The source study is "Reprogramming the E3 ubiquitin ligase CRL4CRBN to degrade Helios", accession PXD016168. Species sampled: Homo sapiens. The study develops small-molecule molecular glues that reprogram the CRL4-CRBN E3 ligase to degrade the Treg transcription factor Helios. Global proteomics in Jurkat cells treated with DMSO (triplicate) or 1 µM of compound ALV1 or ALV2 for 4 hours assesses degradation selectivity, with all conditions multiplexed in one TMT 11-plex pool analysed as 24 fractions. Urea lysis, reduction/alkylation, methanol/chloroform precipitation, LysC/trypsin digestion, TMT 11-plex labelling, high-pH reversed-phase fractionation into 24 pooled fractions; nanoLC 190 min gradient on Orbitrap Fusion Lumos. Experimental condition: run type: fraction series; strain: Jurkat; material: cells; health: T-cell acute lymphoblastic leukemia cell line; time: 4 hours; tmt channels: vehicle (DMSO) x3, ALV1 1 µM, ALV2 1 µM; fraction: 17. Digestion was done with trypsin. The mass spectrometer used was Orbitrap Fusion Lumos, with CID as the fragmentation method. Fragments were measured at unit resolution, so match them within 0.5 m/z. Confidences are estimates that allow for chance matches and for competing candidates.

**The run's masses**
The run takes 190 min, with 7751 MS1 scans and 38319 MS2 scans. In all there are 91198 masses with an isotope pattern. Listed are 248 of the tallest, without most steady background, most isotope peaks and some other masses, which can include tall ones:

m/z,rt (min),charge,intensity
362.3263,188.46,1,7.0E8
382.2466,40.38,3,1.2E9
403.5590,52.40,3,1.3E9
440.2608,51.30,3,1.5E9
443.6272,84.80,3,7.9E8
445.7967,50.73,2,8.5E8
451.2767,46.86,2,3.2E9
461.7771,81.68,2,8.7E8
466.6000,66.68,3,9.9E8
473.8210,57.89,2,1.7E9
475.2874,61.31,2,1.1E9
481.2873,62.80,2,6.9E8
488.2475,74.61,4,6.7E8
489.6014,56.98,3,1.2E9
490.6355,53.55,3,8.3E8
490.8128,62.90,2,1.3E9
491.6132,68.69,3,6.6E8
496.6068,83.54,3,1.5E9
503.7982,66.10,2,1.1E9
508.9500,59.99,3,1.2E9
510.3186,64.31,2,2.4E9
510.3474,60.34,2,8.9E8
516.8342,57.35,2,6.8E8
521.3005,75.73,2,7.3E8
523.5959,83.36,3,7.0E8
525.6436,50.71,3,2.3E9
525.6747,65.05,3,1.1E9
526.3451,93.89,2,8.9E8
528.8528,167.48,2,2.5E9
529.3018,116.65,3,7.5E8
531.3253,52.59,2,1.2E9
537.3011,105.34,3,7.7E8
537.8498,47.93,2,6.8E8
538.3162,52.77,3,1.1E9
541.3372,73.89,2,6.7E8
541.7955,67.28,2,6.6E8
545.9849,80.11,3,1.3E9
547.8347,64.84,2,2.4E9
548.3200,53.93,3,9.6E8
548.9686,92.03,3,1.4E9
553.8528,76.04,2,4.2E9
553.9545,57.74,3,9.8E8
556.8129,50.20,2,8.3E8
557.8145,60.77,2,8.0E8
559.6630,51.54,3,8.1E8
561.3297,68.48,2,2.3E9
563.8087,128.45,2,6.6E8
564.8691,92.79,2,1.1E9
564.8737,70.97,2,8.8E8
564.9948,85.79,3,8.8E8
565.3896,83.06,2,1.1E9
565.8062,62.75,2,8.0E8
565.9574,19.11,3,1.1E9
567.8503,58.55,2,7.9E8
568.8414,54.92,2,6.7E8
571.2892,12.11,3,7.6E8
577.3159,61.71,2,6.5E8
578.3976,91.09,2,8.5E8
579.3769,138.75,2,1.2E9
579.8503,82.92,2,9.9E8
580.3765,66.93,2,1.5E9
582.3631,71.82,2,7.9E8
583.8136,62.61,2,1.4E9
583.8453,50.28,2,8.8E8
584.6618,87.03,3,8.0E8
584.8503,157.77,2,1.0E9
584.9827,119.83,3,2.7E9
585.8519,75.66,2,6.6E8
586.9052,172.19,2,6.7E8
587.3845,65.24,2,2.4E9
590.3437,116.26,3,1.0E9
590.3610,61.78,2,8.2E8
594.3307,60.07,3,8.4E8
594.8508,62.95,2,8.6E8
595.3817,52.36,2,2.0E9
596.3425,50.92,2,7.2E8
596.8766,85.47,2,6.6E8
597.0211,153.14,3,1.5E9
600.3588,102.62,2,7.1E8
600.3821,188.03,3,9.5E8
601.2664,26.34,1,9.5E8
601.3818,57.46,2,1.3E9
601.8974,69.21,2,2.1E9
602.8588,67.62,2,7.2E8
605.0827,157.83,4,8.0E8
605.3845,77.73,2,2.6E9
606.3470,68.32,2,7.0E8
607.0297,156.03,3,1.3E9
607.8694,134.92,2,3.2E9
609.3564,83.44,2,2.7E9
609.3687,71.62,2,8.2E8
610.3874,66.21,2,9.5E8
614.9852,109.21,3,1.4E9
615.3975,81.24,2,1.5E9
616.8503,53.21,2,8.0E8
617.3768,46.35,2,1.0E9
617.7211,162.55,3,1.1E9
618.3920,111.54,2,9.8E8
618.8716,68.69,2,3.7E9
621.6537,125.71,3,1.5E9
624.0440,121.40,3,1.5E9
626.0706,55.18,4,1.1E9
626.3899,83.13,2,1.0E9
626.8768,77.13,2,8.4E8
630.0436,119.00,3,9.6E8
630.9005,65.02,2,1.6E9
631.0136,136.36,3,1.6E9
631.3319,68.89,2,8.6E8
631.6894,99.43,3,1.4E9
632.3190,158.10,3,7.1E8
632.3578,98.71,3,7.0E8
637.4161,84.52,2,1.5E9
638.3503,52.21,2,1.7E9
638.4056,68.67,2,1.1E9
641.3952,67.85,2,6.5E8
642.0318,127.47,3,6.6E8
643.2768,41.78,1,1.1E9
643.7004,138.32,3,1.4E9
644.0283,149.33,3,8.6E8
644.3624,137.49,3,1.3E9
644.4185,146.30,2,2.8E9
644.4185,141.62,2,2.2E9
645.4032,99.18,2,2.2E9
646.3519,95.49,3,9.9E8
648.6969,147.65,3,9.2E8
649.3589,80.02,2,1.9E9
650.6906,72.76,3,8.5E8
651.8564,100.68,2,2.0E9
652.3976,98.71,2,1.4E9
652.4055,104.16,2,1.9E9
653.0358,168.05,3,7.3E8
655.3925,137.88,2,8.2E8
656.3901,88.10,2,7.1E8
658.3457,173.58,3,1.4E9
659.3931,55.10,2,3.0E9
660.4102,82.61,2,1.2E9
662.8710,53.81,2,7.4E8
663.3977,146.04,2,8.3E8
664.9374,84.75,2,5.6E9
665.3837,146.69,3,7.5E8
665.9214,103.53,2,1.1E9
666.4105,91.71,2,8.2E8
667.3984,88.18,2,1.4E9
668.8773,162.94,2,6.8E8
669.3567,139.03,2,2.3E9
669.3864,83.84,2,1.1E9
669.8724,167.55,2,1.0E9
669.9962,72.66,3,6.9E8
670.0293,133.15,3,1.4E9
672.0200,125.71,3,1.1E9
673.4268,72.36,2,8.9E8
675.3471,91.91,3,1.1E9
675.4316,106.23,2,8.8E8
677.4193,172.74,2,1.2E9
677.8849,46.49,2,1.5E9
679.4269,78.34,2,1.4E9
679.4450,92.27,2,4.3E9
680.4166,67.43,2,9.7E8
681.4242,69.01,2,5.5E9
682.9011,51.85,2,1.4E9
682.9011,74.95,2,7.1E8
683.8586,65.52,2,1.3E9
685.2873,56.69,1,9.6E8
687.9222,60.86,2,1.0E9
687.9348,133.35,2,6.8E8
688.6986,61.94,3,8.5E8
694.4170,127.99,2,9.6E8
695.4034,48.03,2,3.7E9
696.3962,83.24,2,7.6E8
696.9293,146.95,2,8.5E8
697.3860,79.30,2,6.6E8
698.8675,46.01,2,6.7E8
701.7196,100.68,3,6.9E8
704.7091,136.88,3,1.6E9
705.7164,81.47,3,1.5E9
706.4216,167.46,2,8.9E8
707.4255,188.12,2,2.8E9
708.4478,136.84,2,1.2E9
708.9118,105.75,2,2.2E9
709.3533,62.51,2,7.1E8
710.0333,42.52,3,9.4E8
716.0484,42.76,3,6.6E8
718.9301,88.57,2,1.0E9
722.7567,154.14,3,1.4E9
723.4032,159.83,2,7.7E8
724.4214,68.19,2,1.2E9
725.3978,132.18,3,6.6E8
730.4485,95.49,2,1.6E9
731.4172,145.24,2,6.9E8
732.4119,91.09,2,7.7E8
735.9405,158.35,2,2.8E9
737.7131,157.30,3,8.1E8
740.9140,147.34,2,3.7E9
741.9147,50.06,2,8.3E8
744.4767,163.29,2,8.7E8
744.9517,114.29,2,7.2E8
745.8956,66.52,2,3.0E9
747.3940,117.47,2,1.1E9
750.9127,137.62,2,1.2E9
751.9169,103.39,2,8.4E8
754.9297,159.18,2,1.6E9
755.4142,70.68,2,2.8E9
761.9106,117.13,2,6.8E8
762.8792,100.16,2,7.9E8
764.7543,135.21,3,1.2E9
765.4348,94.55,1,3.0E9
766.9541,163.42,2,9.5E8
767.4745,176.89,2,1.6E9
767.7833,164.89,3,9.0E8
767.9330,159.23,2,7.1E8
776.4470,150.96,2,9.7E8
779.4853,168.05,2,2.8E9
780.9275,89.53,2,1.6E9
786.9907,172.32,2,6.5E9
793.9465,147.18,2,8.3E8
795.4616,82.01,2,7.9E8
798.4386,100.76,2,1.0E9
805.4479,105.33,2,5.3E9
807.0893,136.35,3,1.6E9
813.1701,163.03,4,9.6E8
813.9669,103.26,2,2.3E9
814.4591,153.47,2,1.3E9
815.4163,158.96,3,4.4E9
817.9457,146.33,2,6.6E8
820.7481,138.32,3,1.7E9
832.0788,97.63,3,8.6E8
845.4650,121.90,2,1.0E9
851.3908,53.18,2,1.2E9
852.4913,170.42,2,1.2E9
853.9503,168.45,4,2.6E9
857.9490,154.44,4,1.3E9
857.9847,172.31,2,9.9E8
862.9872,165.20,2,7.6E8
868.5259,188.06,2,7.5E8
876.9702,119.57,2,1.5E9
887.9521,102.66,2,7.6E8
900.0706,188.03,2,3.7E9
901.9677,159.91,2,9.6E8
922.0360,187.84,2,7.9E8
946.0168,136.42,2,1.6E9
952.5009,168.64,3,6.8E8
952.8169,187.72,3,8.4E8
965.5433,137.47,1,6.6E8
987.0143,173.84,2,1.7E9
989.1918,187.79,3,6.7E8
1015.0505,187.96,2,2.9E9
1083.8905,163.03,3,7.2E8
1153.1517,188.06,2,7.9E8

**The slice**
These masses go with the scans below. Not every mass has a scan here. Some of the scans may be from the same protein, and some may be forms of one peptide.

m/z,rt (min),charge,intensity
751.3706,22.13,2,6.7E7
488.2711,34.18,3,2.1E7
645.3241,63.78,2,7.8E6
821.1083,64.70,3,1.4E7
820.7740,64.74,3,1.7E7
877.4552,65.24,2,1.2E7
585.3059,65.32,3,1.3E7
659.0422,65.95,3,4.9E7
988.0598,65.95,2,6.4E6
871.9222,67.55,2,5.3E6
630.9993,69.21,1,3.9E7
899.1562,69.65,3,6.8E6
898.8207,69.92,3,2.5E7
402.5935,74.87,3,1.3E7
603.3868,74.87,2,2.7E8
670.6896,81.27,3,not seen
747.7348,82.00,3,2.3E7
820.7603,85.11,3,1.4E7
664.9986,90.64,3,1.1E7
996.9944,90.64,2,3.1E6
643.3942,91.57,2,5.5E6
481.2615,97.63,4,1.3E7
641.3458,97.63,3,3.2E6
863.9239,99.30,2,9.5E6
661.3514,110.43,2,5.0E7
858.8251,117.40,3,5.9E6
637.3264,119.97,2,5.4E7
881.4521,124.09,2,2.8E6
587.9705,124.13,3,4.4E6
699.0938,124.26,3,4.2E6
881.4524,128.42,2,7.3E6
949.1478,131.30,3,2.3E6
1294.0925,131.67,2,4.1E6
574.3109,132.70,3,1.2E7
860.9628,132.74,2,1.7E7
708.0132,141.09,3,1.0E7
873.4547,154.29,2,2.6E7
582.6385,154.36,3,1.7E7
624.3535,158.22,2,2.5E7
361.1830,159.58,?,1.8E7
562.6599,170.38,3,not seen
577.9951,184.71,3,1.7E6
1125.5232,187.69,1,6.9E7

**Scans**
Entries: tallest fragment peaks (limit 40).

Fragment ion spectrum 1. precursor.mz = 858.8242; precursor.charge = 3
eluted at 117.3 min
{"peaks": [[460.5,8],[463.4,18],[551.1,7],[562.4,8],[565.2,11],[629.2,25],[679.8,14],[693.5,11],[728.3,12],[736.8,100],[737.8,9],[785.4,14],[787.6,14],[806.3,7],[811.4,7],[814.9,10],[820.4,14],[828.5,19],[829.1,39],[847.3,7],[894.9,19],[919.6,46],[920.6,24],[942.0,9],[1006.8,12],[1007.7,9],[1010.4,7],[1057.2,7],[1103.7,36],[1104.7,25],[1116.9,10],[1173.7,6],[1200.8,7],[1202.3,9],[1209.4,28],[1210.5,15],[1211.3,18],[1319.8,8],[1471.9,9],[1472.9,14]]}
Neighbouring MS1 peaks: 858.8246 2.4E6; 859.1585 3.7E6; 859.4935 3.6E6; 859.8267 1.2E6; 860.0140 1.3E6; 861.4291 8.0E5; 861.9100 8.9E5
Annotation:
mz,ion
463.4,y2
562.4,y3
693.5,y4
919.6,y6
460.5,y6++
1103.7,y8
894.9,y14++
1116.9,y16++
787.6,b3
565.2,b6++
629.2,b7++
679.8,b8++
1471.9,b9
736.8,b9++
785.4,b10++
828.5,b11++
942.0,b13++
1200.8,y9-NH3
920.6,y6 13C
1104.7,y8 13C
Peptide: (+229.16)-LSK(+229.16)PPFQTNPSPEMVSK(+229.16) (0.99)

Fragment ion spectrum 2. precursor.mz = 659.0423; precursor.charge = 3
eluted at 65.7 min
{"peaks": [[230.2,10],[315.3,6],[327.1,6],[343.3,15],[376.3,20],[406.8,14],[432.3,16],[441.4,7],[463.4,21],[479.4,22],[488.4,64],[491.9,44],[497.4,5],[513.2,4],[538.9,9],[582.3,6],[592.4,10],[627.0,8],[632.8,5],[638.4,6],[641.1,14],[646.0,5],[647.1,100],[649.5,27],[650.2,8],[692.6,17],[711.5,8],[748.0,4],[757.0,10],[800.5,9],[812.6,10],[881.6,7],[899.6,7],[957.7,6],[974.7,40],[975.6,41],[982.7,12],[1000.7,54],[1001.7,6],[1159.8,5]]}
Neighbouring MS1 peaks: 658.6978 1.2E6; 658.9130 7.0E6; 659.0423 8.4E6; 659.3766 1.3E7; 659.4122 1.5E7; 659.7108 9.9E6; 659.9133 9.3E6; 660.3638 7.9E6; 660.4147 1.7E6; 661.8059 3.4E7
Annotation:
mz,ion
376.3,y1
463.4,y2
592.4,y3
649.5,y4
975.6,y7
488.4,y7++
538.9,y8++
582.3,y9++
632.8,y10++
327.1,b1
497.4,b3
711.5,b5
812.6,b6
406.8,b6++
899.6,b7
1000.7,b8
692.6,b12++
757.0,b13++
800.5,b14++
957.7,y7-H2O
881.6,b7-H2O
441.4,b7-H2O++
982.7,b8-H2O
491.9,b8-H2O++
748.0,b13-H2O++
479.4,b3-H2O or y7-H2O++
1001.7,b8 13C
Peptide: (+229.16)-PAVTLTSTPTQGESK(+229.16) (0.99)

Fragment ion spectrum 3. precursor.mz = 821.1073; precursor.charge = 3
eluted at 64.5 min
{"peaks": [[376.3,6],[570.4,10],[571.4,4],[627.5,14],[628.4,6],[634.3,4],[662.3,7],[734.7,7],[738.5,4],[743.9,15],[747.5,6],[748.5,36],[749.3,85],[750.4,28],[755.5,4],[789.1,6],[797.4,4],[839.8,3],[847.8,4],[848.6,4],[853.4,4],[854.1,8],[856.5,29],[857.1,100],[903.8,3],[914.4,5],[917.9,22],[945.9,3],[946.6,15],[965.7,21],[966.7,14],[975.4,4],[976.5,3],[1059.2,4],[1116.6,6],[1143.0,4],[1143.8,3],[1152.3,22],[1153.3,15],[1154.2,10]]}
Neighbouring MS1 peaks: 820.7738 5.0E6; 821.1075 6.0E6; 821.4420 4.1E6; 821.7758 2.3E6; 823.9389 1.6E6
Annotation:
mz,ion
376.3,y1
570.4,y3
627.5,y4
755.5,y5
965.7,y7
743.9,y9++
856.5,y11++
634.3,b3
749.3,b4
975.4,b6
748.5,b8++
853.4,b10++
917.9,b11++
945.9,b12++
738.5,y5-NH3
571.4,y3 13C
628.4,y4 13C
750.4,b4 13C
966.7,y7 13C
976.5,b6 13C
Peptide: (+229.16)-DC(+57.02)EDPEYK(+229.16)PLQGPPK(+229.16) selected as M+1 (0.95)

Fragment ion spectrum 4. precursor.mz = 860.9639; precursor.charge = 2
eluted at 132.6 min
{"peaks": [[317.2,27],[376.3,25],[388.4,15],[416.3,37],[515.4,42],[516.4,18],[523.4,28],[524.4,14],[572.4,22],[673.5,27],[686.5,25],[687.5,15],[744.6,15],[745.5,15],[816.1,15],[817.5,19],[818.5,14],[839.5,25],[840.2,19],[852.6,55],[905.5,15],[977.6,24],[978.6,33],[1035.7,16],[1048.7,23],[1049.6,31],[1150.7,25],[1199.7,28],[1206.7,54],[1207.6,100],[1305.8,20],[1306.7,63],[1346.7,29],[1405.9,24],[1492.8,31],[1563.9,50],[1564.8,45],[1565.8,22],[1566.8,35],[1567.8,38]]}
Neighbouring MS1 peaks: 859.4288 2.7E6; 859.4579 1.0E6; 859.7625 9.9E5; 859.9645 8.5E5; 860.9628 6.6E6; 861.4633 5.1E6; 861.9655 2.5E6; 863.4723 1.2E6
Annotation:
mz,ion
376.3,y1
523.4,y2
686.5,y3
817.5,y4
977.6,y5
1048.7,y6
1206.7,y8
1305.8,y9
317.2,b1
416.3,b2
515.4,b3
572.4,b4
673.5,b5
744.6,b6
1035.7,b8
388.4,a2
516.4,b3 13C
Peptide: (+229.16)-SVVGTAC(+57.02)MYFK(+229.16) (0.99)

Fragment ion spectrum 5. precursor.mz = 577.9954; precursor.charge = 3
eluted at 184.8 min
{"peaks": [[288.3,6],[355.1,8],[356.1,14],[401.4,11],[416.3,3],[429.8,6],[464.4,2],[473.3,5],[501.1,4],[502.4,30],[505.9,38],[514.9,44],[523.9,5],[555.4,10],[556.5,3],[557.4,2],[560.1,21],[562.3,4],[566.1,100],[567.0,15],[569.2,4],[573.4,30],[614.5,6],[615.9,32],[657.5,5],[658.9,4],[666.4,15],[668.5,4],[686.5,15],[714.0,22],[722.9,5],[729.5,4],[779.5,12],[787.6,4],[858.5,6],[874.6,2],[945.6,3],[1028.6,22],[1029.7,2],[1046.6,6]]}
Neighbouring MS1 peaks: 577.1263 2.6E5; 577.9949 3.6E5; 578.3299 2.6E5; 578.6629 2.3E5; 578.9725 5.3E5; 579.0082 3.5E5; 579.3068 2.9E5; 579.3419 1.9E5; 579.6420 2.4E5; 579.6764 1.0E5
Annotation:
mz,ion
288.3,y2
401.4,y3
502.4,y4
573.4,y5
686.5,y6
787.6,y7
874.6,y8
560.1,y10++
614.5,b4
729.5,b5
858.5,b6
945.6,b7
1046.6,b8
523.9,b8++
615.9,b10++
722.9,b12++
779.5,b13++
555.4,y5-H2O
668.5,y6-H2O
464.4,b7-H2O++
1028.6,b8-H2O
514.9,b8-H2O++
714.0,b12-H2O++
1029.7,b8-H2O 13C
Peptide: (+229.16)-S(+27.99)GVLDESTIATILR (0.85)

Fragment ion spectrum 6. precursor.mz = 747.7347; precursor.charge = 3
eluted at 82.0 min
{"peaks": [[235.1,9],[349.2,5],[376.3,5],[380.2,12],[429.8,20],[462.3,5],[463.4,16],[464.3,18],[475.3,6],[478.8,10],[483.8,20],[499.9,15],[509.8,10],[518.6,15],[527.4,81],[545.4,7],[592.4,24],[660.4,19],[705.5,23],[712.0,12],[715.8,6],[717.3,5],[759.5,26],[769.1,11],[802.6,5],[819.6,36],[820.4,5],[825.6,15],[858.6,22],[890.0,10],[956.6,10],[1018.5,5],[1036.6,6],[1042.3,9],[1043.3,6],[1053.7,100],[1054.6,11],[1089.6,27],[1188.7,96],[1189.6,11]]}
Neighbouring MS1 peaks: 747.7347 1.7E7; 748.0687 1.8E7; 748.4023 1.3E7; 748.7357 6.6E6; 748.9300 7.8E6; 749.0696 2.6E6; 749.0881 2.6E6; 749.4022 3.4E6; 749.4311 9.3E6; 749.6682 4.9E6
Annotation:
mz,ion
376.3,y1
463.4,y2
592.4,y3
705.5,y4
819.6,y5
956.6,y6
478.8,y6++
1053.7,y7
527.4,y7++
462.3,y10+++
475.3,b2
660.4,b4
759.5,b5
858.6,b6
429.8,b6++
1018.5,b7
509.8,b7++
1089.6,b8
545.4,b8++
1188.7,b9
712.0,b11++
769.1,b12++
825.6,b13++
890.0,b14++
802.6,y5-NH3
1036.6,y7-NH3
820.4,y5 13C
1054.6,y7 13C
1189.6,b9 13C
Peptide: (+229.16)-MNGQVVC(+57.02)AVPHNLESK(+229.16) (0.99)

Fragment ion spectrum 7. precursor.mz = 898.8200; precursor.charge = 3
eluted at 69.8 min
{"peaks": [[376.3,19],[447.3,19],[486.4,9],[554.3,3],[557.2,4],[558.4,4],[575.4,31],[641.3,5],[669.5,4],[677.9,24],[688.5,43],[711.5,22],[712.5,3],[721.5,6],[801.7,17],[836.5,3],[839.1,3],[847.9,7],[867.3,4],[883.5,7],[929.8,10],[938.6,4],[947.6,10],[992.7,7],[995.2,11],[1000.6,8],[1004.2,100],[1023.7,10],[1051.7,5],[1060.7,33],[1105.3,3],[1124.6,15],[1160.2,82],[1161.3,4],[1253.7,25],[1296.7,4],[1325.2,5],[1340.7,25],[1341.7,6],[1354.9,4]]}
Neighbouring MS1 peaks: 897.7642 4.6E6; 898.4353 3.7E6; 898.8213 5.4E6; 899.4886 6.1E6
Annotation:
mz,ion
376.3,y1
447.3,y2
575.4,y3
688.5,y4
801.7,y5
929.8,y6
1000.6,y7
1354.9,y10
677.9,y10++
721.5,y11++
836.5,y13++
992.7,y16++
1105.3,y18++
486.4,b2
711.5,b4
1023.7,b7
1124.6,b8
1253.7,b9
1340.7,b10
883.5,b14++
947.6,b15++
1004.2,b16++
1060.7,b17++
1160.2,b19++
839.1,b13-H2O++
938.6,b15-H2O++
995.2,b16-H2O++
1051.7,b17-H2O++
1341.7,b10 13C
Peptide: (+229.16)-QQPQPSQTESPQEAQIIQAK(+229.16) (0.99)

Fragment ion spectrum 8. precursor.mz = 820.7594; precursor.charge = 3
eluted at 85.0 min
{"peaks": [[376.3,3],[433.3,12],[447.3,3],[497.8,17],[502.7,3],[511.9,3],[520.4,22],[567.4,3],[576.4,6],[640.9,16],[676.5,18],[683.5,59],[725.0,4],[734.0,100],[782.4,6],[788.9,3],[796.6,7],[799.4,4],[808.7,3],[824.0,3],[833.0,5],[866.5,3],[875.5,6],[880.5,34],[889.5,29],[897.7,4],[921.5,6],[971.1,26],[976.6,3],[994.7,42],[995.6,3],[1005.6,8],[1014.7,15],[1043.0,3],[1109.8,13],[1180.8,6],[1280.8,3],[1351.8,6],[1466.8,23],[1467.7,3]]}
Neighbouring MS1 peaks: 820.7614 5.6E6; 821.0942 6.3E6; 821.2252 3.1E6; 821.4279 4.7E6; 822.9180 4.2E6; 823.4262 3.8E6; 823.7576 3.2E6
Annotation:
mz,ion
376.3,y1
433.3,y2
520.4,y3
683.5,y4
796.6,y5
897.7,y6
994.7,y7
497.8,y7++
1109.8,y8
1180.8,y9
921.5,b7
511.9,b8++
576.4,b9++
1280.8,b10
640.9,b10++
1351.8,b11
676.5,b11++
1466.8,b12
734.0,b12++
782.4,b13++
833.0,b14++
889.5,b15++
971.1,b16++
1014.7,b17++
1043.0,b18++
976.6,y7-H2O
567.4,b9-H2O++
725.0,b12-H2O++
824.0,b14-H2O++
880.5,b15-H2O++
1005.6,b8-NH3 or b17-H2O++
995.6,y7 13C
1467.7,b12 13C
Peptide: (+229.16)-THSVN(-17.03)GITEEADPTIYSGK(+229.16) (0.65)

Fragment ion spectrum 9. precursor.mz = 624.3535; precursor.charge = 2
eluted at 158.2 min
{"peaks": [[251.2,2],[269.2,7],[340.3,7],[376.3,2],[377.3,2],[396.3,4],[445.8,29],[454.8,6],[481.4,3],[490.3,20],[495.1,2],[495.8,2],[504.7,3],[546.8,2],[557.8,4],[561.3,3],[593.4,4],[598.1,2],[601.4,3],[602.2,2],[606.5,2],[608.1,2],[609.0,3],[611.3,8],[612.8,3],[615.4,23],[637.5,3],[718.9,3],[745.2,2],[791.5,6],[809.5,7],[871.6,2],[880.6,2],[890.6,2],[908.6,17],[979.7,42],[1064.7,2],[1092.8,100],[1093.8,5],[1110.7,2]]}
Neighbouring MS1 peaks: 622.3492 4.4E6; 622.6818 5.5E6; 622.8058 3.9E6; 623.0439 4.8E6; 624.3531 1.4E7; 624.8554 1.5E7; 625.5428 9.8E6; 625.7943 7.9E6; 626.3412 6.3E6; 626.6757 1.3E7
Annotation:
mz,ion
269.2,y2
340.3,y3
637.5,y6
871.6,y8
377.3,b1
611.3,b3
809.5,b5
908.6,b6
979.7,b7
1092.8,b8
251.2,y2-H2O
593.4,b3-H2O
791.5,b5-H2O
890.6,b6-H2O
880.6,a6
1064.7,a8
615.4,parent-H2O++
1093.8,b8 13C
Peptide: (+229.16)-FSFPTVALH (0.99)

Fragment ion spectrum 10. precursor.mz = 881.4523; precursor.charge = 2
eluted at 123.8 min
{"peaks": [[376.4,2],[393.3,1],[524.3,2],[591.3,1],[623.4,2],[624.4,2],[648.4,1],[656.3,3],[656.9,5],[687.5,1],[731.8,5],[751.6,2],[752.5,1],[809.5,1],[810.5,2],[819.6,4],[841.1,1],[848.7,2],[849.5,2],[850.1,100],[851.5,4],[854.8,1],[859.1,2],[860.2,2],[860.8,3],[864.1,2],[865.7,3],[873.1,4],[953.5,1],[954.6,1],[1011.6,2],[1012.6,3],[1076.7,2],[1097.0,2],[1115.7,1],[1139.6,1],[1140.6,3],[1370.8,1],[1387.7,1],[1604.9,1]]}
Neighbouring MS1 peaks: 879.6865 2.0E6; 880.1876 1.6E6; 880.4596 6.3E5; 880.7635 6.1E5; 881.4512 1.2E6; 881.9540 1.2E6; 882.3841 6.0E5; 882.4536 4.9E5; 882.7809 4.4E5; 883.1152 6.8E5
Annotation:
mz,ion
376.4,y1
751.6,y4
393.3,b1
524.3,b2
623.4,b3
809.5,b4
1011.6,b6
1140.6,b7
849.5,y5-NH3
Peptide: (+229.16)-YMVWSDEM(+15.99)VK(+229.16) (0.90)

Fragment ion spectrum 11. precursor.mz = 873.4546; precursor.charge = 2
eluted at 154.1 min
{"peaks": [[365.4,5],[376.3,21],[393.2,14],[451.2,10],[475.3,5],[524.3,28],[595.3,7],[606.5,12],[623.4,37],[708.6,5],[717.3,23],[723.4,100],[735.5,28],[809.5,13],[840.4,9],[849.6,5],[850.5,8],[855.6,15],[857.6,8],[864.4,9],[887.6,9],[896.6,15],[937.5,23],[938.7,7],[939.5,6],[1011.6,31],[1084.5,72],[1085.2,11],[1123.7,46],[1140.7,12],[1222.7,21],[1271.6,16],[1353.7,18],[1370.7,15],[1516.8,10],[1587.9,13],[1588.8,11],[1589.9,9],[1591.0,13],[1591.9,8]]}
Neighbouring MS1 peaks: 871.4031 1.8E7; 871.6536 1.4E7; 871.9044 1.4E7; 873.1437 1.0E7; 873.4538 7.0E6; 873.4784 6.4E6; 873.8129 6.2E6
Against scan 10, this peptide measures about 16.00 Da lighter. Shared peaks include scan 10's b1, b2, b3, b4, b6, b7 and y1. Moved by the same mass: scan 10's y4 to 735.5.
Annotation:
mz,ion
376.3,y1
475.3,y2
606.5,y3
735.5,y4
850.5,y5
937.5,y6
1123.7,y7
1222.7,y8
1353.7,y9
393.2,b1
524.3,b2
623.4,b3
809.5,b4
896.6,b5
1011.6,b6
1140.7,b7
1271.6,b8
1370.7,b9
365.4,a1
595.3,a3
864.4,parent-H2O++
938.7,y6 13C
Peptide: (+229.16)-YMVWSDEMVK(+229.16) (0.99)

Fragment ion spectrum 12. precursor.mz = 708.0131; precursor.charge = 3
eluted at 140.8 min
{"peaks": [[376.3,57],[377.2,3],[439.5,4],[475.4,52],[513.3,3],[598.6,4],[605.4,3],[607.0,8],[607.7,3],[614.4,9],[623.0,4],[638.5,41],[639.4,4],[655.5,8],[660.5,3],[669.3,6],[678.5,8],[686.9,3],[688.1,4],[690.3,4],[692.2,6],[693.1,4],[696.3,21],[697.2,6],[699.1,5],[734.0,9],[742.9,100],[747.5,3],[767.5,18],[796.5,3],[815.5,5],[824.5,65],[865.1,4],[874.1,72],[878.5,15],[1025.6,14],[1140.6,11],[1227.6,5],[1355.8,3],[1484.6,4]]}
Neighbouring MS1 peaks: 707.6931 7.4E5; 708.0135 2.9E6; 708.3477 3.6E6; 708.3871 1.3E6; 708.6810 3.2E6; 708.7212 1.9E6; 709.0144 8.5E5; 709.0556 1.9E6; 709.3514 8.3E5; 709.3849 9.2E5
Annotation:
mz,ion
376.3,y1
475.4,y2
638.5,y3
767.5,y4
623.0,y8++
747.5,b4
878.5,b5
1025.6,b6
513.3,b6++
1140.6,b7
1227.6,b8
1355.8,b9
678.5,b9++
1484.6,b10
742.9,b10++
824.5,b11++
874.1,b12++
605.4,b8-H2O++
734.0,b10-H2O++
815.5,b11-H2O++
865.1,b12-H2O++
614.4,b3-H2O or b8++
377.2,y1 13C
639.4,y3 13C
Peptide: (+229.16)-IC(+57.02)EDMFDSQEYVK(+229.16) (0.99)

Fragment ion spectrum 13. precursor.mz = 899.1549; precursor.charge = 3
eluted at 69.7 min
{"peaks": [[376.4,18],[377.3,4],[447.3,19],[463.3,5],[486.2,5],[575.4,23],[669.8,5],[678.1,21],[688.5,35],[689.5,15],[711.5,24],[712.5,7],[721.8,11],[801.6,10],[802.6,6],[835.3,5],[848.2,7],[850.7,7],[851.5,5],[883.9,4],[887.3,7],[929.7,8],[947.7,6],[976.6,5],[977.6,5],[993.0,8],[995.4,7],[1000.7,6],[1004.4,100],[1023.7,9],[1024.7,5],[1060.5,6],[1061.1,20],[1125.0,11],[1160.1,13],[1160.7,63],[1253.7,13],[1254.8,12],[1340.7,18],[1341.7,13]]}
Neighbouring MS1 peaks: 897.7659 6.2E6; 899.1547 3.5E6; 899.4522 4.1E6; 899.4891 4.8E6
Annotation:
mz,ion
376.4,y1
447.3,y2
575.4,y3
688.5,y4
801.6,y5
929.7,y6
1000.7,y7
678.1,y10++
721.8,y11++
993.0,y16++
486.2,b2
711.5,b4
1023.7,b7
1253.7,b9
1340.7,b10
848.2,b13++
947.7,b15++
1004.4,b16++
1060.5,b17++
1125.0,b18++
1160.1,b19++
377.3,y1 13C
689.5,y4 13C
802.6,y5 13C
1024.7,b7 13C
1254.8,b9 13C
1341.7,b10 13C
Peptide: (+229.16)-QQPQPSQTESPQEAQIIQAK(+229.16) selected as M+1 (0.95)

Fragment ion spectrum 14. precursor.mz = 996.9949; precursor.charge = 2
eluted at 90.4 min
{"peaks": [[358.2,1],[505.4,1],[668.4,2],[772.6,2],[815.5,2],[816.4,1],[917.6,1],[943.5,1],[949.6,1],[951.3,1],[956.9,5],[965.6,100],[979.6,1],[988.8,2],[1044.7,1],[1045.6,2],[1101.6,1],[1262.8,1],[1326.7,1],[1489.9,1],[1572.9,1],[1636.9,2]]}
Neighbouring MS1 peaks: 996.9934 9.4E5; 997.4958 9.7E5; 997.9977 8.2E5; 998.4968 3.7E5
Annotation:
mz,ion
505.4,b2
668.4,b3
815.5,b4
1101.6,b7
Peptide: (+229.16)-QFYFTQGGNLM(+15.99)SQAR (0.90)

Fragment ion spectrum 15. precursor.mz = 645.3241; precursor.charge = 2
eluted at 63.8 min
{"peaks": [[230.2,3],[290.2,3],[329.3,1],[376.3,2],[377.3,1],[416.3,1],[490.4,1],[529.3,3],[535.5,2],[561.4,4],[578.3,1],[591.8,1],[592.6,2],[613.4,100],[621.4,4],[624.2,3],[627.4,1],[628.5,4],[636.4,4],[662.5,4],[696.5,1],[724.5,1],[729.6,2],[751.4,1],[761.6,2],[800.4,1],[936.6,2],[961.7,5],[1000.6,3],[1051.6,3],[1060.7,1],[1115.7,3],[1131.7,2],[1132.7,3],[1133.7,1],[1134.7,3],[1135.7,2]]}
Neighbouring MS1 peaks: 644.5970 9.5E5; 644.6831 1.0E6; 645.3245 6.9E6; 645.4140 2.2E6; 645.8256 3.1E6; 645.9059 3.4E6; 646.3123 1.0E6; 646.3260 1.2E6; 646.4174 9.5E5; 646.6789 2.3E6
Annotation:
mz,ion
290.2,y2
490.4,b2
561.4,b3
724.5,b4
1000.6,b6
1115.7,b7
636.4,parent-H2O++
Peptide: (+229.16)-FLAYM(+15.99)EDR (0.90)

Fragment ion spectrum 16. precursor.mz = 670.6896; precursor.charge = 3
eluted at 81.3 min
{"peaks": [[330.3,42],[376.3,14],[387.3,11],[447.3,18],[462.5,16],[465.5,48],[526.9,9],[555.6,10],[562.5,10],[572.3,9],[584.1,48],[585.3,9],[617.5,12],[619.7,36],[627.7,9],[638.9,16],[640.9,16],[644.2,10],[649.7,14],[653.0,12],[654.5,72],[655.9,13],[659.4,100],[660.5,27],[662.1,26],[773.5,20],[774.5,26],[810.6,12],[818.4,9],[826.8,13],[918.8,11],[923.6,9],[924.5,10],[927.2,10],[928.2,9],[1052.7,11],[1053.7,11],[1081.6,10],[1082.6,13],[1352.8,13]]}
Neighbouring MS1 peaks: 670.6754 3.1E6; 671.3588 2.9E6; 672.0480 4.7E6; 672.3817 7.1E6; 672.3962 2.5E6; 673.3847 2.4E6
Annotation:
mz,ion
376.3,y1
447.3,y2
562.5,y3
659.4,y4
330.3,y4++
387.3,y5++
810.6,b7
923.6,b8
462.5,b8++
1052.7,b9
526.9,b9++
555.6,b10++
584.1,b11++
619.7,b12++
773.5,y5 or b15-H2O++
660.5,y4 13C
Peptide: HEIAVM(+15.99)LLEGGANPDAK(+229.16) (0.99)

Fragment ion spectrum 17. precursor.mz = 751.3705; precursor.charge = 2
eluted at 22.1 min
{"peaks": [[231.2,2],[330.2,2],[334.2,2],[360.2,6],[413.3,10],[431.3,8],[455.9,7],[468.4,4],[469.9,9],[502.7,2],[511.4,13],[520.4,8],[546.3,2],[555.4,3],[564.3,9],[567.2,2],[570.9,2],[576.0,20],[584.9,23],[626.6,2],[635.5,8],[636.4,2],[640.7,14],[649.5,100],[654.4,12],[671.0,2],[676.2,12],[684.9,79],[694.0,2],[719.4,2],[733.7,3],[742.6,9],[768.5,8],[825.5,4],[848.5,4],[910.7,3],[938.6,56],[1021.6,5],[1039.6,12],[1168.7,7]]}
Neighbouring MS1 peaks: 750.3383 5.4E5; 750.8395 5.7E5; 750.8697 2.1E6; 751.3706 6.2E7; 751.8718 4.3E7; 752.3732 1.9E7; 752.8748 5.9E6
Annotation:
mz,ion
334.2,y3
564.3,y5
848.5,y8
468.4,b2
555.4,b3
654.4,b4
768.5,b5
825.5,b6
413.3,b6++
938.6,b7
469.9,b7++
1039.6,b8
520.4,b8++
1168.7,b9
584.9,b9++
649.5,b10++
684.9,b11++
546.3,y5-H2O
1021.6,b8-H2O
511.4,b8-H2O++
576.0,b9-H2O++
626.6,a4
910.7,a7
742.6,parent-H2O++
Peptide: (+229.16)-THSVNGITEEAD (0.99)

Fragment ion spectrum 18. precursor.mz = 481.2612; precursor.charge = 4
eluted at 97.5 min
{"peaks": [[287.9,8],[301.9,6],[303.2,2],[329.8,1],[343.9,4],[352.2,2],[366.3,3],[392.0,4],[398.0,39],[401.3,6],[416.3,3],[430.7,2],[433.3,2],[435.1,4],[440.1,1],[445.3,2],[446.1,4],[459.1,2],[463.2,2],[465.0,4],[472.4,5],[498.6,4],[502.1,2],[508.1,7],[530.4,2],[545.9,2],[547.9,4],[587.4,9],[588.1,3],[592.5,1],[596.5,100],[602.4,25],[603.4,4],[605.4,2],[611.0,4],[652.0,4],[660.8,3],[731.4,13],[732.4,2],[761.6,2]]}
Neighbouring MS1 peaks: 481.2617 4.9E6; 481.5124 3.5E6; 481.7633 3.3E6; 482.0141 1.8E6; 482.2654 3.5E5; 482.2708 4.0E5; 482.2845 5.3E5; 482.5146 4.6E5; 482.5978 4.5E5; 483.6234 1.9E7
Annotation:
mz,ion
401.3,y3
530.4,y4
587.4,y5
547.9,y9++
596.5,y10++
398.0,y10+++
416.3,b1
602.4,b2
731.4,b3
611.0,b7++
603.4,b2 13C
732.4,b3 13C
Peptide: (+229.16)-WWEPVRHDGELLR (0.99)

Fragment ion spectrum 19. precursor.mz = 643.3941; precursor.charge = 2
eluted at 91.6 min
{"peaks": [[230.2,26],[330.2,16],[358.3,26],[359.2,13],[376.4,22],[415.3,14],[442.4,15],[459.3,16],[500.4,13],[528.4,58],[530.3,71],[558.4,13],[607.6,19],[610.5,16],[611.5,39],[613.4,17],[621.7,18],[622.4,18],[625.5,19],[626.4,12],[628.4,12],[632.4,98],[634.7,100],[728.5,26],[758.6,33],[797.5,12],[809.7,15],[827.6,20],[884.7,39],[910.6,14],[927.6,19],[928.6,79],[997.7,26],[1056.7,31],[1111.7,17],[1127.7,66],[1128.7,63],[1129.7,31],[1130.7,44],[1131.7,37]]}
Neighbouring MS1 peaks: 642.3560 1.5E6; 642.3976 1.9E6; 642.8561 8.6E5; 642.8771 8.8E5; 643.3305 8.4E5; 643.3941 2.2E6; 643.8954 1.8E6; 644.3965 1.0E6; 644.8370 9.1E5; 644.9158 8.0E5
Annotation:
mz,ion
459.3,y5
230.2,y5++
558.4,y6
758.6,y8
928.6,y10
358.3,b1
415.3,b2
528.4,b3
728.5,b5
827.6,b6
884.7,b7
997.7,b8
1111.7,b10
628.4,y7-NH3
910.6,y10-H2O
809.7,b6-H2O
330.2,a1
500.4,a3
634.7,parent-H2O++
Peptide: (+229.16)-QGLLSVGIGGR (0.99)

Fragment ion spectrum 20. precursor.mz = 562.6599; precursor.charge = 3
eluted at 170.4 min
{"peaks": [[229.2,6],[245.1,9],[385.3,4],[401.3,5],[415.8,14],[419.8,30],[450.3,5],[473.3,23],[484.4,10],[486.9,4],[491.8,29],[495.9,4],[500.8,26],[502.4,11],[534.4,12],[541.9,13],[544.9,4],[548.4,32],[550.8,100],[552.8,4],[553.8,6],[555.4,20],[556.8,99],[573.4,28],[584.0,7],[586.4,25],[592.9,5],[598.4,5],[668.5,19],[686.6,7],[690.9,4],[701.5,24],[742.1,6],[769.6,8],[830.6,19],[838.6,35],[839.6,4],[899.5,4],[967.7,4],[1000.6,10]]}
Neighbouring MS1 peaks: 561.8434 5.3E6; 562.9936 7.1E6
Compared with scan 5, the neutral mass is about 46.01 Da lighter. Recurring here: scan 5's y3, y4, y5 and y6. Moved by the same mass, divided by the ion's charge: that scan's b7 to 899.5, b8 to 1000.6, b8++ to 500.8, b10++ to 592.9.
Annotation:
mz,ion
401.3,y3
502.4,y4
573.4,y5
686.6,y6
550.8,y10++
473.3,b3
586.4,b4
701.5,b5
830.6,b6
415.8,b6++
899.5,b7
450.3,b7++
1000.6,b8
500.8,b8++
592.9,b10++
555.4,y5-H2O
668.5,y6-H2O
769.6,y7-H2O
385.3,y7-H2O++
419.8,y8-H2O++
967.7,y9-H2O
541.9,y10-H2O++
598.4,y11-H2O++
491.8,b8-H2O++
548.4,b9-H2O++
584.0,b10-H2O++
690.9,b12-H2O++
484.4,y4-H2O or y9-H2O++
556.8,parent-H2O+++
Peptide: (+229.16)-SGVLDES(-18.01)TIATILR (0.55); (+229.16)-SGVLDEST(-18.01)IATILR (0.35)

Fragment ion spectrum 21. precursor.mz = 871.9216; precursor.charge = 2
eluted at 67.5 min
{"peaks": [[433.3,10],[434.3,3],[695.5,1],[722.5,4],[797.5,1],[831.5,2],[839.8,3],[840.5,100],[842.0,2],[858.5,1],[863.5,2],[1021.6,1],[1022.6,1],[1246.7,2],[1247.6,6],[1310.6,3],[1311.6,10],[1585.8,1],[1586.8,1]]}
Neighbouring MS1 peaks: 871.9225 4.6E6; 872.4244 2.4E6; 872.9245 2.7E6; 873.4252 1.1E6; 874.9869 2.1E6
Annotation:
mz,ion
433.3,y2
695.5,y4
858.5,y5
1021.6,y6
722.5,b4
1310.6,b8
840.5,y5-H2O
434.3,y2 13C
Peptide: (+229.16)-EM(+15.99)SEYYFDGK(+229.16) (0.90)

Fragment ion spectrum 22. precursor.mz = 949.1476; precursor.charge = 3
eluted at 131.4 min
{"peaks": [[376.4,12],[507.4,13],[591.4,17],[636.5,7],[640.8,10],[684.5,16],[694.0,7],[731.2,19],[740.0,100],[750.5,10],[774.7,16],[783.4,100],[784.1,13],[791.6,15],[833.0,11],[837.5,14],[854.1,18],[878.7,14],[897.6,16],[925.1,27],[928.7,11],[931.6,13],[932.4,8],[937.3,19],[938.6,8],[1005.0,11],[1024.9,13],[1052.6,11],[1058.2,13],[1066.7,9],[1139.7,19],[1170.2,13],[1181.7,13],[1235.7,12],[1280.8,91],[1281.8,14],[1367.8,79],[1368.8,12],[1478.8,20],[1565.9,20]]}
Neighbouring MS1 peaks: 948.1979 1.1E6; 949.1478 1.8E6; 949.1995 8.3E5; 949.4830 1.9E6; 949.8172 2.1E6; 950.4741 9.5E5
Annotation:
mz,ion
376.4,y1
507.4,y2
636.5,y3
750.5,y4
837.5,y5
938.6,y6
1052.6,y7
1139.7,y8
1478.8,y11
740.0,y11++
1565.9,y12
783.4,y12++
833.0,y13++
591.4,b3
791.6,b5
878.7,b6
1066.7,b8
1181.7,b9
1280.8,b10
1367.8,b11
684.5,b11++
854.1,b14++
897.6,b15++
1005.0,b17++
1170.2,b20++
1235.7,b21++
1281.8,b10 13C
1368.8,b11 13C
Peptide: (+229.16)-TFISLSSTDVSPNQSNTSNEMK(+229.16) (0.99)

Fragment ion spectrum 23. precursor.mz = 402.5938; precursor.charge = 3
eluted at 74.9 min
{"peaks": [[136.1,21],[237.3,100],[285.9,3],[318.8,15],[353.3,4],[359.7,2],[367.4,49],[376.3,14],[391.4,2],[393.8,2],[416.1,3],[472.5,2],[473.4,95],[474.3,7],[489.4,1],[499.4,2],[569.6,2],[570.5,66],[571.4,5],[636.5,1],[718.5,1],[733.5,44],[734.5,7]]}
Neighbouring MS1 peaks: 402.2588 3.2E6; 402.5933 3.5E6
Annotation:
mz,ion
376.3,y1
473.4,y2
237.3,y2++
636.5,y3
318.8,y3++
499.4,b3
570.5,b4
285.9,b4++
733.5,b5
367.4,b5++
416.1,b6++
136.1,immonium Y
474.3,y2 13C
571.4,b4 13C
734.5,b5 13C
Peptide: (+229.16)-LGVAYPK(+229.16) (0.99)

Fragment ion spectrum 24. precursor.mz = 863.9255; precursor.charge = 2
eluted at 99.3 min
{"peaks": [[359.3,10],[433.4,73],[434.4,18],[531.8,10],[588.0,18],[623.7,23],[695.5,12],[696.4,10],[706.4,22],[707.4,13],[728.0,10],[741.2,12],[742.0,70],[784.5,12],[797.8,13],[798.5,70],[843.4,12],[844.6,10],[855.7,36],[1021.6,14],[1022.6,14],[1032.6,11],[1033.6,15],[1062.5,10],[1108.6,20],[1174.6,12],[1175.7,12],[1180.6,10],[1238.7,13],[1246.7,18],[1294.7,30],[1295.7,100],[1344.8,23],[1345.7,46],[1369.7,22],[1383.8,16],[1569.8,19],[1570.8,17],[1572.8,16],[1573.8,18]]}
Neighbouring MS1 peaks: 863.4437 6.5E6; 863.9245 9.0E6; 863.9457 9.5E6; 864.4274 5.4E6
Compared with scan 21, the neutral mass is about 15.99 Da lighter. The peaks in common include scan 21's y2, y4 and y6. Moved by the same mass: that scan's b4 to 706.4, b8 to 1294.7.
Annotation:
mz,ion
433.4,y2
695.5,y4
1021.6,y6
359.3,b1
706.4,b4
1032.6,b6
1294.7,b8
434.4,y2 13C
707.4,b4 13C
Peptide: (+229.16)-EMSEYYFDGK(+229.16) (0.90)

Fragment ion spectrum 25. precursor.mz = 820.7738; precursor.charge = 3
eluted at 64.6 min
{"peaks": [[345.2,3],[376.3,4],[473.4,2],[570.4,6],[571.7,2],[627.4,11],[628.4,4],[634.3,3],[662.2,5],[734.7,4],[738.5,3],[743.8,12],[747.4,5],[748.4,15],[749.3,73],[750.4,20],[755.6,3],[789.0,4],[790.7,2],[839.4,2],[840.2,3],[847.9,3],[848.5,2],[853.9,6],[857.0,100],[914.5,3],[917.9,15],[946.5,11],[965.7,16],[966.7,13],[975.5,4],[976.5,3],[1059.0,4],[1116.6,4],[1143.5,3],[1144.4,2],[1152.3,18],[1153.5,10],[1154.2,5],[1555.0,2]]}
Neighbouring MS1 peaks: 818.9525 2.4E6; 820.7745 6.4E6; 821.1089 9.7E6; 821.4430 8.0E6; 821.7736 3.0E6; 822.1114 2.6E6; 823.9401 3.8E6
Annotation:
mz,ion
376.3,y1
473.4,y2
570.4,y3
627.4,y4
755.6,y5
965.7,y7
662.2,y8++
743.8,y9++
857.0,y11++
345.2,b1
634.3,b3
749.3,b4
975.5,b6
748.4,b8++
917.9,b11++
946.5,b12++
738.5,y5-NH3
628.4,y4 13C
750.4,b4 13C
976.5,b6 13C
Peptide: (+229.16)-DC(+57.02)EDPEYK(+229.16)PLQGPPK(+229.16) (0.99)

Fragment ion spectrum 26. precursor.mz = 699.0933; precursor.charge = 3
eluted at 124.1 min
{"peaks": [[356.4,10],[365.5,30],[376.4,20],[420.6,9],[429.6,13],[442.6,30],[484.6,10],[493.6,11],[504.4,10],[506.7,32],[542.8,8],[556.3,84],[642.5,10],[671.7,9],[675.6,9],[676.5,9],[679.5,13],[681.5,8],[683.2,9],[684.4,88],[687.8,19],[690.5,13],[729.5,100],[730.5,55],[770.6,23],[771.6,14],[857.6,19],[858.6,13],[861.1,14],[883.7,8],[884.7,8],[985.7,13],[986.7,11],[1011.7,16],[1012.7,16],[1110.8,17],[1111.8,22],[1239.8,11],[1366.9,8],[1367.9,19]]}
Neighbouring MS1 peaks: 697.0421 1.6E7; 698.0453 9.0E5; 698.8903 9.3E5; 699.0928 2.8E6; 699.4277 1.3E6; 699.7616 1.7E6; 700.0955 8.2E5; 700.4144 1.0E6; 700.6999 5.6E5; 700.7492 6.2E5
Annotation:
mz,ion
376.4,y1
504.4,y2
729.5,y4
365.5,y4++
857.6,y5
429.6,y5++
985.7,y6
493.6,y6++
542.8,y7++
642.5,b4
770.6,b5
883.7,b6
442.6,b6++
1011.7,b7
506.7,b7++
1110.8,b8
556.3,b8++
1366.9,b10
684.4,b10++
730.5,y4 13C
771.6,b5 13C
858.6,y5 13C
986.7,y6 13C
Peptide: (+229.16)-VVTIQLQVQQPQQK(+229.16) (0.99)

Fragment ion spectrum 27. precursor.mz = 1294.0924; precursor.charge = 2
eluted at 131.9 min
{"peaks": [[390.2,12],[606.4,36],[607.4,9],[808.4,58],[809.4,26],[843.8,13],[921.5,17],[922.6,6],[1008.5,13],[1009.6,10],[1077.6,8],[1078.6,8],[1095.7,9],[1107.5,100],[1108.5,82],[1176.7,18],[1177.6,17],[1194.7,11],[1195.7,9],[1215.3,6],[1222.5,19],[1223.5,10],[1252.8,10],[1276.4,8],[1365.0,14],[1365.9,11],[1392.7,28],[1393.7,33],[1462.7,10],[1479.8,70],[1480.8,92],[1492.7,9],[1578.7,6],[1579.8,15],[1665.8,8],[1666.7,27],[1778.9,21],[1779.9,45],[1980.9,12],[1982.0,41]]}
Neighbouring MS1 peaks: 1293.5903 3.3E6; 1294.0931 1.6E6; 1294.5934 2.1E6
Annotation:
mz,ion
390.2,y3
1107.5,y9
1222.5,y10
1392.7,y12
1578.7,y14
1665.8,y15
1778.9,y16
1980.9,y18
606.4,b3
808.4,b5
921.5,b6
1008.5,b7
1095.7,b8
1194.7,b9
1479.8,b12
1077.6,b8-H2O
1176.7,b9-H2O
1462.7,b12-NH3
607.4,b3 13C
809.4,b5 13C
922.6,b6 13C
1009.6,b7 13C
1108.5,y9 13C
1195.7,b9 13C
1223.5,y10 13C
Peptide: (+229.16)-NFDSDISSVGIDGC(+57.02)WQADSQR selected as M+1 (0.90)

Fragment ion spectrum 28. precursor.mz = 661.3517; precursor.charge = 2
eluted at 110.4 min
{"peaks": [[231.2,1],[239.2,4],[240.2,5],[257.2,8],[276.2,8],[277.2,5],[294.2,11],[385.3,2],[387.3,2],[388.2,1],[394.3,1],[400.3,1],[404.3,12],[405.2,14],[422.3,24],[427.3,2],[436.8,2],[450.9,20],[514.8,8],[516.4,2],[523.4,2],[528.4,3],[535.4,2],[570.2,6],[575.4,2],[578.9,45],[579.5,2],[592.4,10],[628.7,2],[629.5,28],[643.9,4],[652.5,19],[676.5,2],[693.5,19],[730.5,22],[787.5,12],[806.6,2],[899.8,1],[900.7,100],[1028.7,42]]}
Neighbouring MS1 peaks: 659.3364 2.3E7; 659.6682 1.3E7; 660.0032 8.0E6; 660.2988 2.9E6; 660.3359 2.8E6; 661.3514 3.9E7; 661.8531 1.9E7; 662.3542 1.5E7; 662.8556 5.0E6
Annotation:
mz,ion
294.2,y2
422.3,y3
535.4,y4
592.4,y5
693.5,y6
516.4,b3
629.5,b4
730.5,b5
787.5,b6
900.7,b7
1028.7,b8
276.2,y2-H2O
404.3,y3-H2O
405.2,y3-NH3
385.3,b2-NH3
652.5,parent-H2O++
Peptide: (+229.16)-DGNITGIQQF (0.99)

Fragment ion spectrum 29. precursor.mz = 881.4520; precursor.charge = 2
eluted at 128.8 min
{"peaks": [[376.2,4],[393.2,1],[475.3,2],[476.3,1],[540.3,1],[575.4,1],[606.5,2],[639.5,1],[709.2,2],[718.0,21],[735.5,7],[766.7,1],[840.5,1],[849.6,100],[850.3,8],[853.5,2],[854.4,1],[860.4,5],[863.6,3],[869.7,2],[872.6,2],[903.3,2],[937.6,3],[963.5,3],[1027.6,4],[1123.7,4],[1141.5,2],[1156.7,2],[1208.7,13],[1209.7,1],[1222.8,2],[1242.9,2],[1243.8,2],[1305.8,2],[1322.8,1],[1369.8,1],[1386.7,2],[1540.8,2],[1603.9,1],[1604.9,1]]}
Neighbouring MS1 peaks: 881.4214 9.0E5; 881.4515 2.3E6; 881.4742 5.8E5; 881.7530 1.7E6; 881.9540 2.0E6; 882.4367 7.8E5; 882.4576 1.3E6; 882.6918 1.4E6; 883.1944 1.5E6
Compared with scan 11, the neutral mass is about 15.99 Da heavier. The peaks in common include scan 11's y1, y3, y4, y6 and y7. Moved by the same mass: scan 11's b6 to 1027.6, b7 to 1156.7, b9 to 1386.7.
Annotation:
mz,ion
376.2,y1
606.5,y3
735.5,y4
937.6,y6
1123.7,y7
1027.6,b6
1156.7,b7
1386.7,b9
Peptide: (+229.16)-YM(+15.99)VWSDEMVK(+229.16) (0.99)

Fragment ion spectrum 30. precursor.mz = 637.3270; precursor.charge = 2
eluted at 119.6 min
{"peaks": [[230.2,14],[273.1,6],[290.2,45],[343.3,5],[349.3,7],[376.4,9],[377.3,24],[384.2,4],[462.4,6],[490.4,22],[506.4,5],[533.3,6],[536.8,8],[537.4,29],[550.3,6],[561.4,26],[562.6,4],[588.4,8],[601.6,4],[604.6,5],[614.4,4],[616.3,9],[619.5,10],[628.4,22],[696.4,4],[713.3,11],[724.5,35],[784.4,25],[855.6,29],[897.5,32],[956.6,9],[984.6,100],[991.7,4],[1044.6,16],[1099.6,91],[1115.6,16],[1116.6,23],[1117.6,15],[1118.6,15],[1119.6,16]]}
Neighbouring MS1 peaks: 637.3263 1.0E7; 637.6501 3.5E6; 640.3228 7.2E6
Compared with scan 15, this peptide measures about 15.99 Da lighter. Recurring here: that scan's b2, b3, b4 and y2. Shifted by that mass: scan 15's b6 to 984.6, b7 to 1099.6.
Annotation:
mz,ion
290.2,y2
550.3,y4
713.3,y5
784.4,y6
897.5,y7
377.3,b1
490.4,b2
561.4,b3
724.5,b4
855.6,b5
984.6,b6
1099.6,b7
273.1,y2-NH3
349.3,a1
462.4,a2
956.6,a6
628.4,parent-H2O++
562.6,b3 13C
Peptide: (+229.16)-FLAYMEDR (0.99)

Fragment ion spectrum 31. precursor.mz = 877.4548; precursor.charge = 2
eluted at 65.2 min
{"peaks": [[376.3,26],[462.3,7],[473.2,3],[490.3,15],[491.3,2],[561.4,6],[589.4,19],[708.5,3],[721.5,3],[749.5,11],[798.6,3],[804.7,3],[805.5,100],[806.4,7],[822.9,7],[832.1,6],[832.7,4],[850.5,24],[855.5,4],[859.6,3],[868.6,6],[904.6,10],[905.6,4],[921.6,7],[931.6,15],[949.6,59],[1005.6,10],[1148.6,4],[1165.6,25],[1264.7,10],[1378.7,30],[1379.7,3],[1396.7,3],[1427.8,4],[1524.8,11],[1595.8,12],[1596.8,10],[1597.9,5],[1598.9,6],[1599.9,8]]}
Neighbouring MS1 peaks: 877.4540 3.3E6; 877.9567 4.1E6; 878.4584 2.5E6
Annotation:
mz,ion
376.3,y1
491.3,y2
708.5,y4
805.5,y5
904.6,y6
1005.6,y7
1165.6,y8
1264.7,y9
1427.8,y10
490.3,b2
589.4,b3
749.5,b4
850.5,b5
949.6,b6
1378.7,b10
1148.6,y8-NH3
931.6,b6-H2O
462.3,a2
561.4,a3
721.5,a4
921.6,a6
868.6,parent-H2O++
806.4,y5 13C
905.6,y6 13C
1379.7,b10 13C
Peptide: (+229.16)-PYVC(+57.02)TVPGC(+57.02)DK(+229.16) (0.99)

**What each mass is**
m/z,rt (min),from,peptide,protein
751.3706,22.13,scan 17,(+229.16)-THSVNGITEEAD,CSDE1
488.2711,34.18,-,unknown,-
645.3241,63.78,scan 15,(+229.16)-FLAYM(+15.99)EDR,CHD8
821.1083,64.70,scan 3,(+229.16)-DC(+57.02)EDPEYK(+229.16)PLQGPPK(+229.16) selected as M+1,CHD8
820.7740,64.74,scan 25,(+229.16)-DC(+57.02)EDPEYK(+229.16)PLQGPPK(+229.16),CHD8
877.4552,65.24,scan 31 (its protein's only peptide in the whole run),(+229.16)-PYVC(+57.02)TVPGC(+57.02)DK(+229.16),ZNF143 (rests on one peptide)
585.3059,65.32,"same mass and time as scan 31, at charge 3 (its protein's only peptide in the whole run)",(+229.16)-PYVC(+57.02)TVPGC(+57.02)DK(+229.16),ZNF143 (rests on one peptide)
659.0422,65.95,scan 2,(+229.16)-PAVTLTSTPTQGESK(+229.16),CHD8
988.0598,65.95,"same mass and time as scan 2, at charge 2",(+229.16)-PAVTLTSTPTQGESK(+229.16),CHD8
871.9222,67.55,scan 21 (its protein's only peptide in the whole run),(+229.16)-EM(+15.99)SEYYFDGK(+229.16),PDSS1 (rests on one peptide)
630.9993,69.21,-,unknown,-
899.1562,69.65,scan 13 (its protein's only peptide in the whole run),(+229.16)-QQPQPSQTESPQEAQIIQAK(+229.16) selected as M+1,CCNE2 (rests on one peptide)
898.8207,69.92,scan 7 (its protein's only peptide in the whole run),(+229.16)-QQPQPSQTESPQEAQIIQAK(+229.16),CCNE2 (rests on one peptide)
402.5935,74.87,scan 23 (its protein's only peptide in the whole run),(+229.16)-LGVAYPK(+229.16),UAP1 (rests on one peptide)
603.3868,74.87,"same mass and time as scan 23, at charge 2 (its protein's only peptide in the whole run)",(+229.16)-LGVAYPK(+229.16),UAP1 (rests on one peptide)
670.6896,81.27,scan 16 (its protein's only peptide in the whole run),HEIAVM(+15.99)LLEGGANPDAK(+229.16),PSMD10 (rests on one peptide)
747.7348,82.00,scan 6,(+229.16)-MNGQVVC(+57.02)AVPHNLESK(+229.16),CSDE1
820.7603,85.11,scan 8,(+229.16)-THSVN(-17.03)GITEEADPTIYSGK(+229.16) (uncertain),"CSDE1, if the peptide is right"
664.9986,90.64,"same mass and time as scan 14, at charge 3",(+229.16)-QFYFTQGGNLM(+15.99)SQAR,APPL1
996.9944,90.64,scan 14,(+229.16)-QFYFTQGGNLM(+15.99)SQAR,APPL1
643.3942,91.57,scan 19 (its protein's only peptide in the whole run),(+229.16)-QGLLSVGIGGR,SBNO2 (rests on one peptide)
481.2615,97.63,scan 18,(+229.16)-WWEPVRHDGELLR,CHD8
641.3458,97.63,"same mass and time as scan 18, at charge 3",(+229.16)-WWEPVRHDGELLR,CHD8
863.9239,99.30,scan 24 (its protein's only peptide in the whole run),(+229.16)-EMSEYYFDGK(+229.16),PDSS1 (rests on one peptide)
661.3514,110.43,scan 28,(+229.16)-DGNITGIQQF,CHD8
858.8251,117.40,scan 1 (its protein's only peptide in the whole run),(+229.16)-LSK(+229.16)PPFQTNPSPEMVSK(+229.16),ARID4B (rests on one peptide)
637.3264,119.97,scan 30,(+229.16)-FLAYMEDR,CHD8
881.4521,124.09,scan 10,(+229.16)-YMVWSDEM(+15.99)VK(+229.16),POFUT1
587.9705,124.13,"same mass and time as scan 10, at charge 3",(+229.16)-YMVWSDEM(+15.99)VK(+229.16),POFUT1
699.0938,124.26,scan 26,(+229.16)-VVTIQLQVQQPQQK(+229.16),CHD8
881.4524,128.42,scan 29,(+229.16)-YM(+15.99)VWSDEMVK(+229.16),POFUT1
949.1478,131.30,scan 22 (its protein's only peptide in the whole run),(+229.16)-TFISLSSTDVSPNQSNTSNEMK(+229.16),MPHOSPH9 (rests on one peptide)
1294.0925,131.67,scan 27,(+229.16)-NFDSDISSVGIDGC(+57.02)WQADSQR selected as M+1,RMND5A
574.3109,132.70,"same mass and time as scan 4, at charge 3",(+229.16)-SVVGTAC(+57.02)MYFK(+229.16),CCNH
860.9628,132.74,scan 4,(+229.16)-SVVGTAC(+57.02)MYFK(+229.16),CCNH
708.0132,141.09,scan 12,(+229.16)-IC(+57.02)EDMFDSQEYVK(+229.16),ZNF451
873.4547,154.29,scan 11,(+229.16)-YMVWSDEMVK(+229.16),POFUT1
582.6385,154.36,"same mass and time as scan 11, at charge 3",(+229.16)-YMVWSDEMVK(+229.16),POFUT1
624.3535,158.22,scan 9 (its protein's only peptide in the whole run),(+229.16)-FSFPTVALH,DDX49 (rests on one peptide)
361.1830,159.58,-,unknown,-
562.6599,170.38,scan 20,(+229.16)-SGVLDES(-18.01)TIATILR (site uncertain),OXSR1
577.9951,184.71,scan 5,(+229.16)-S(+27.99)GVLDESTIATILR,OXSR1
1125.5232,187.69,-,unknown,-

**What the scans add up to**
- Scans 2, 3, 15, 18, 25, 26, 28 and 30: 6 peptides of Chromodomain-helicase-DNA-binding protein 8 (CHD8, Q9HCK8). These scans cover residues 271-285, 337-350, 1289-1298, 1690-1704, 1923-1935 and 2353-2360 of its 2581 residues.
- Scans 6 and 17: 2 peptides of Cold shock domain-containing protein E1 (CSDE1, O75534). These scans cover residues 100-115 and 582-593 of its 798 residues. Scan 8 may belong here too.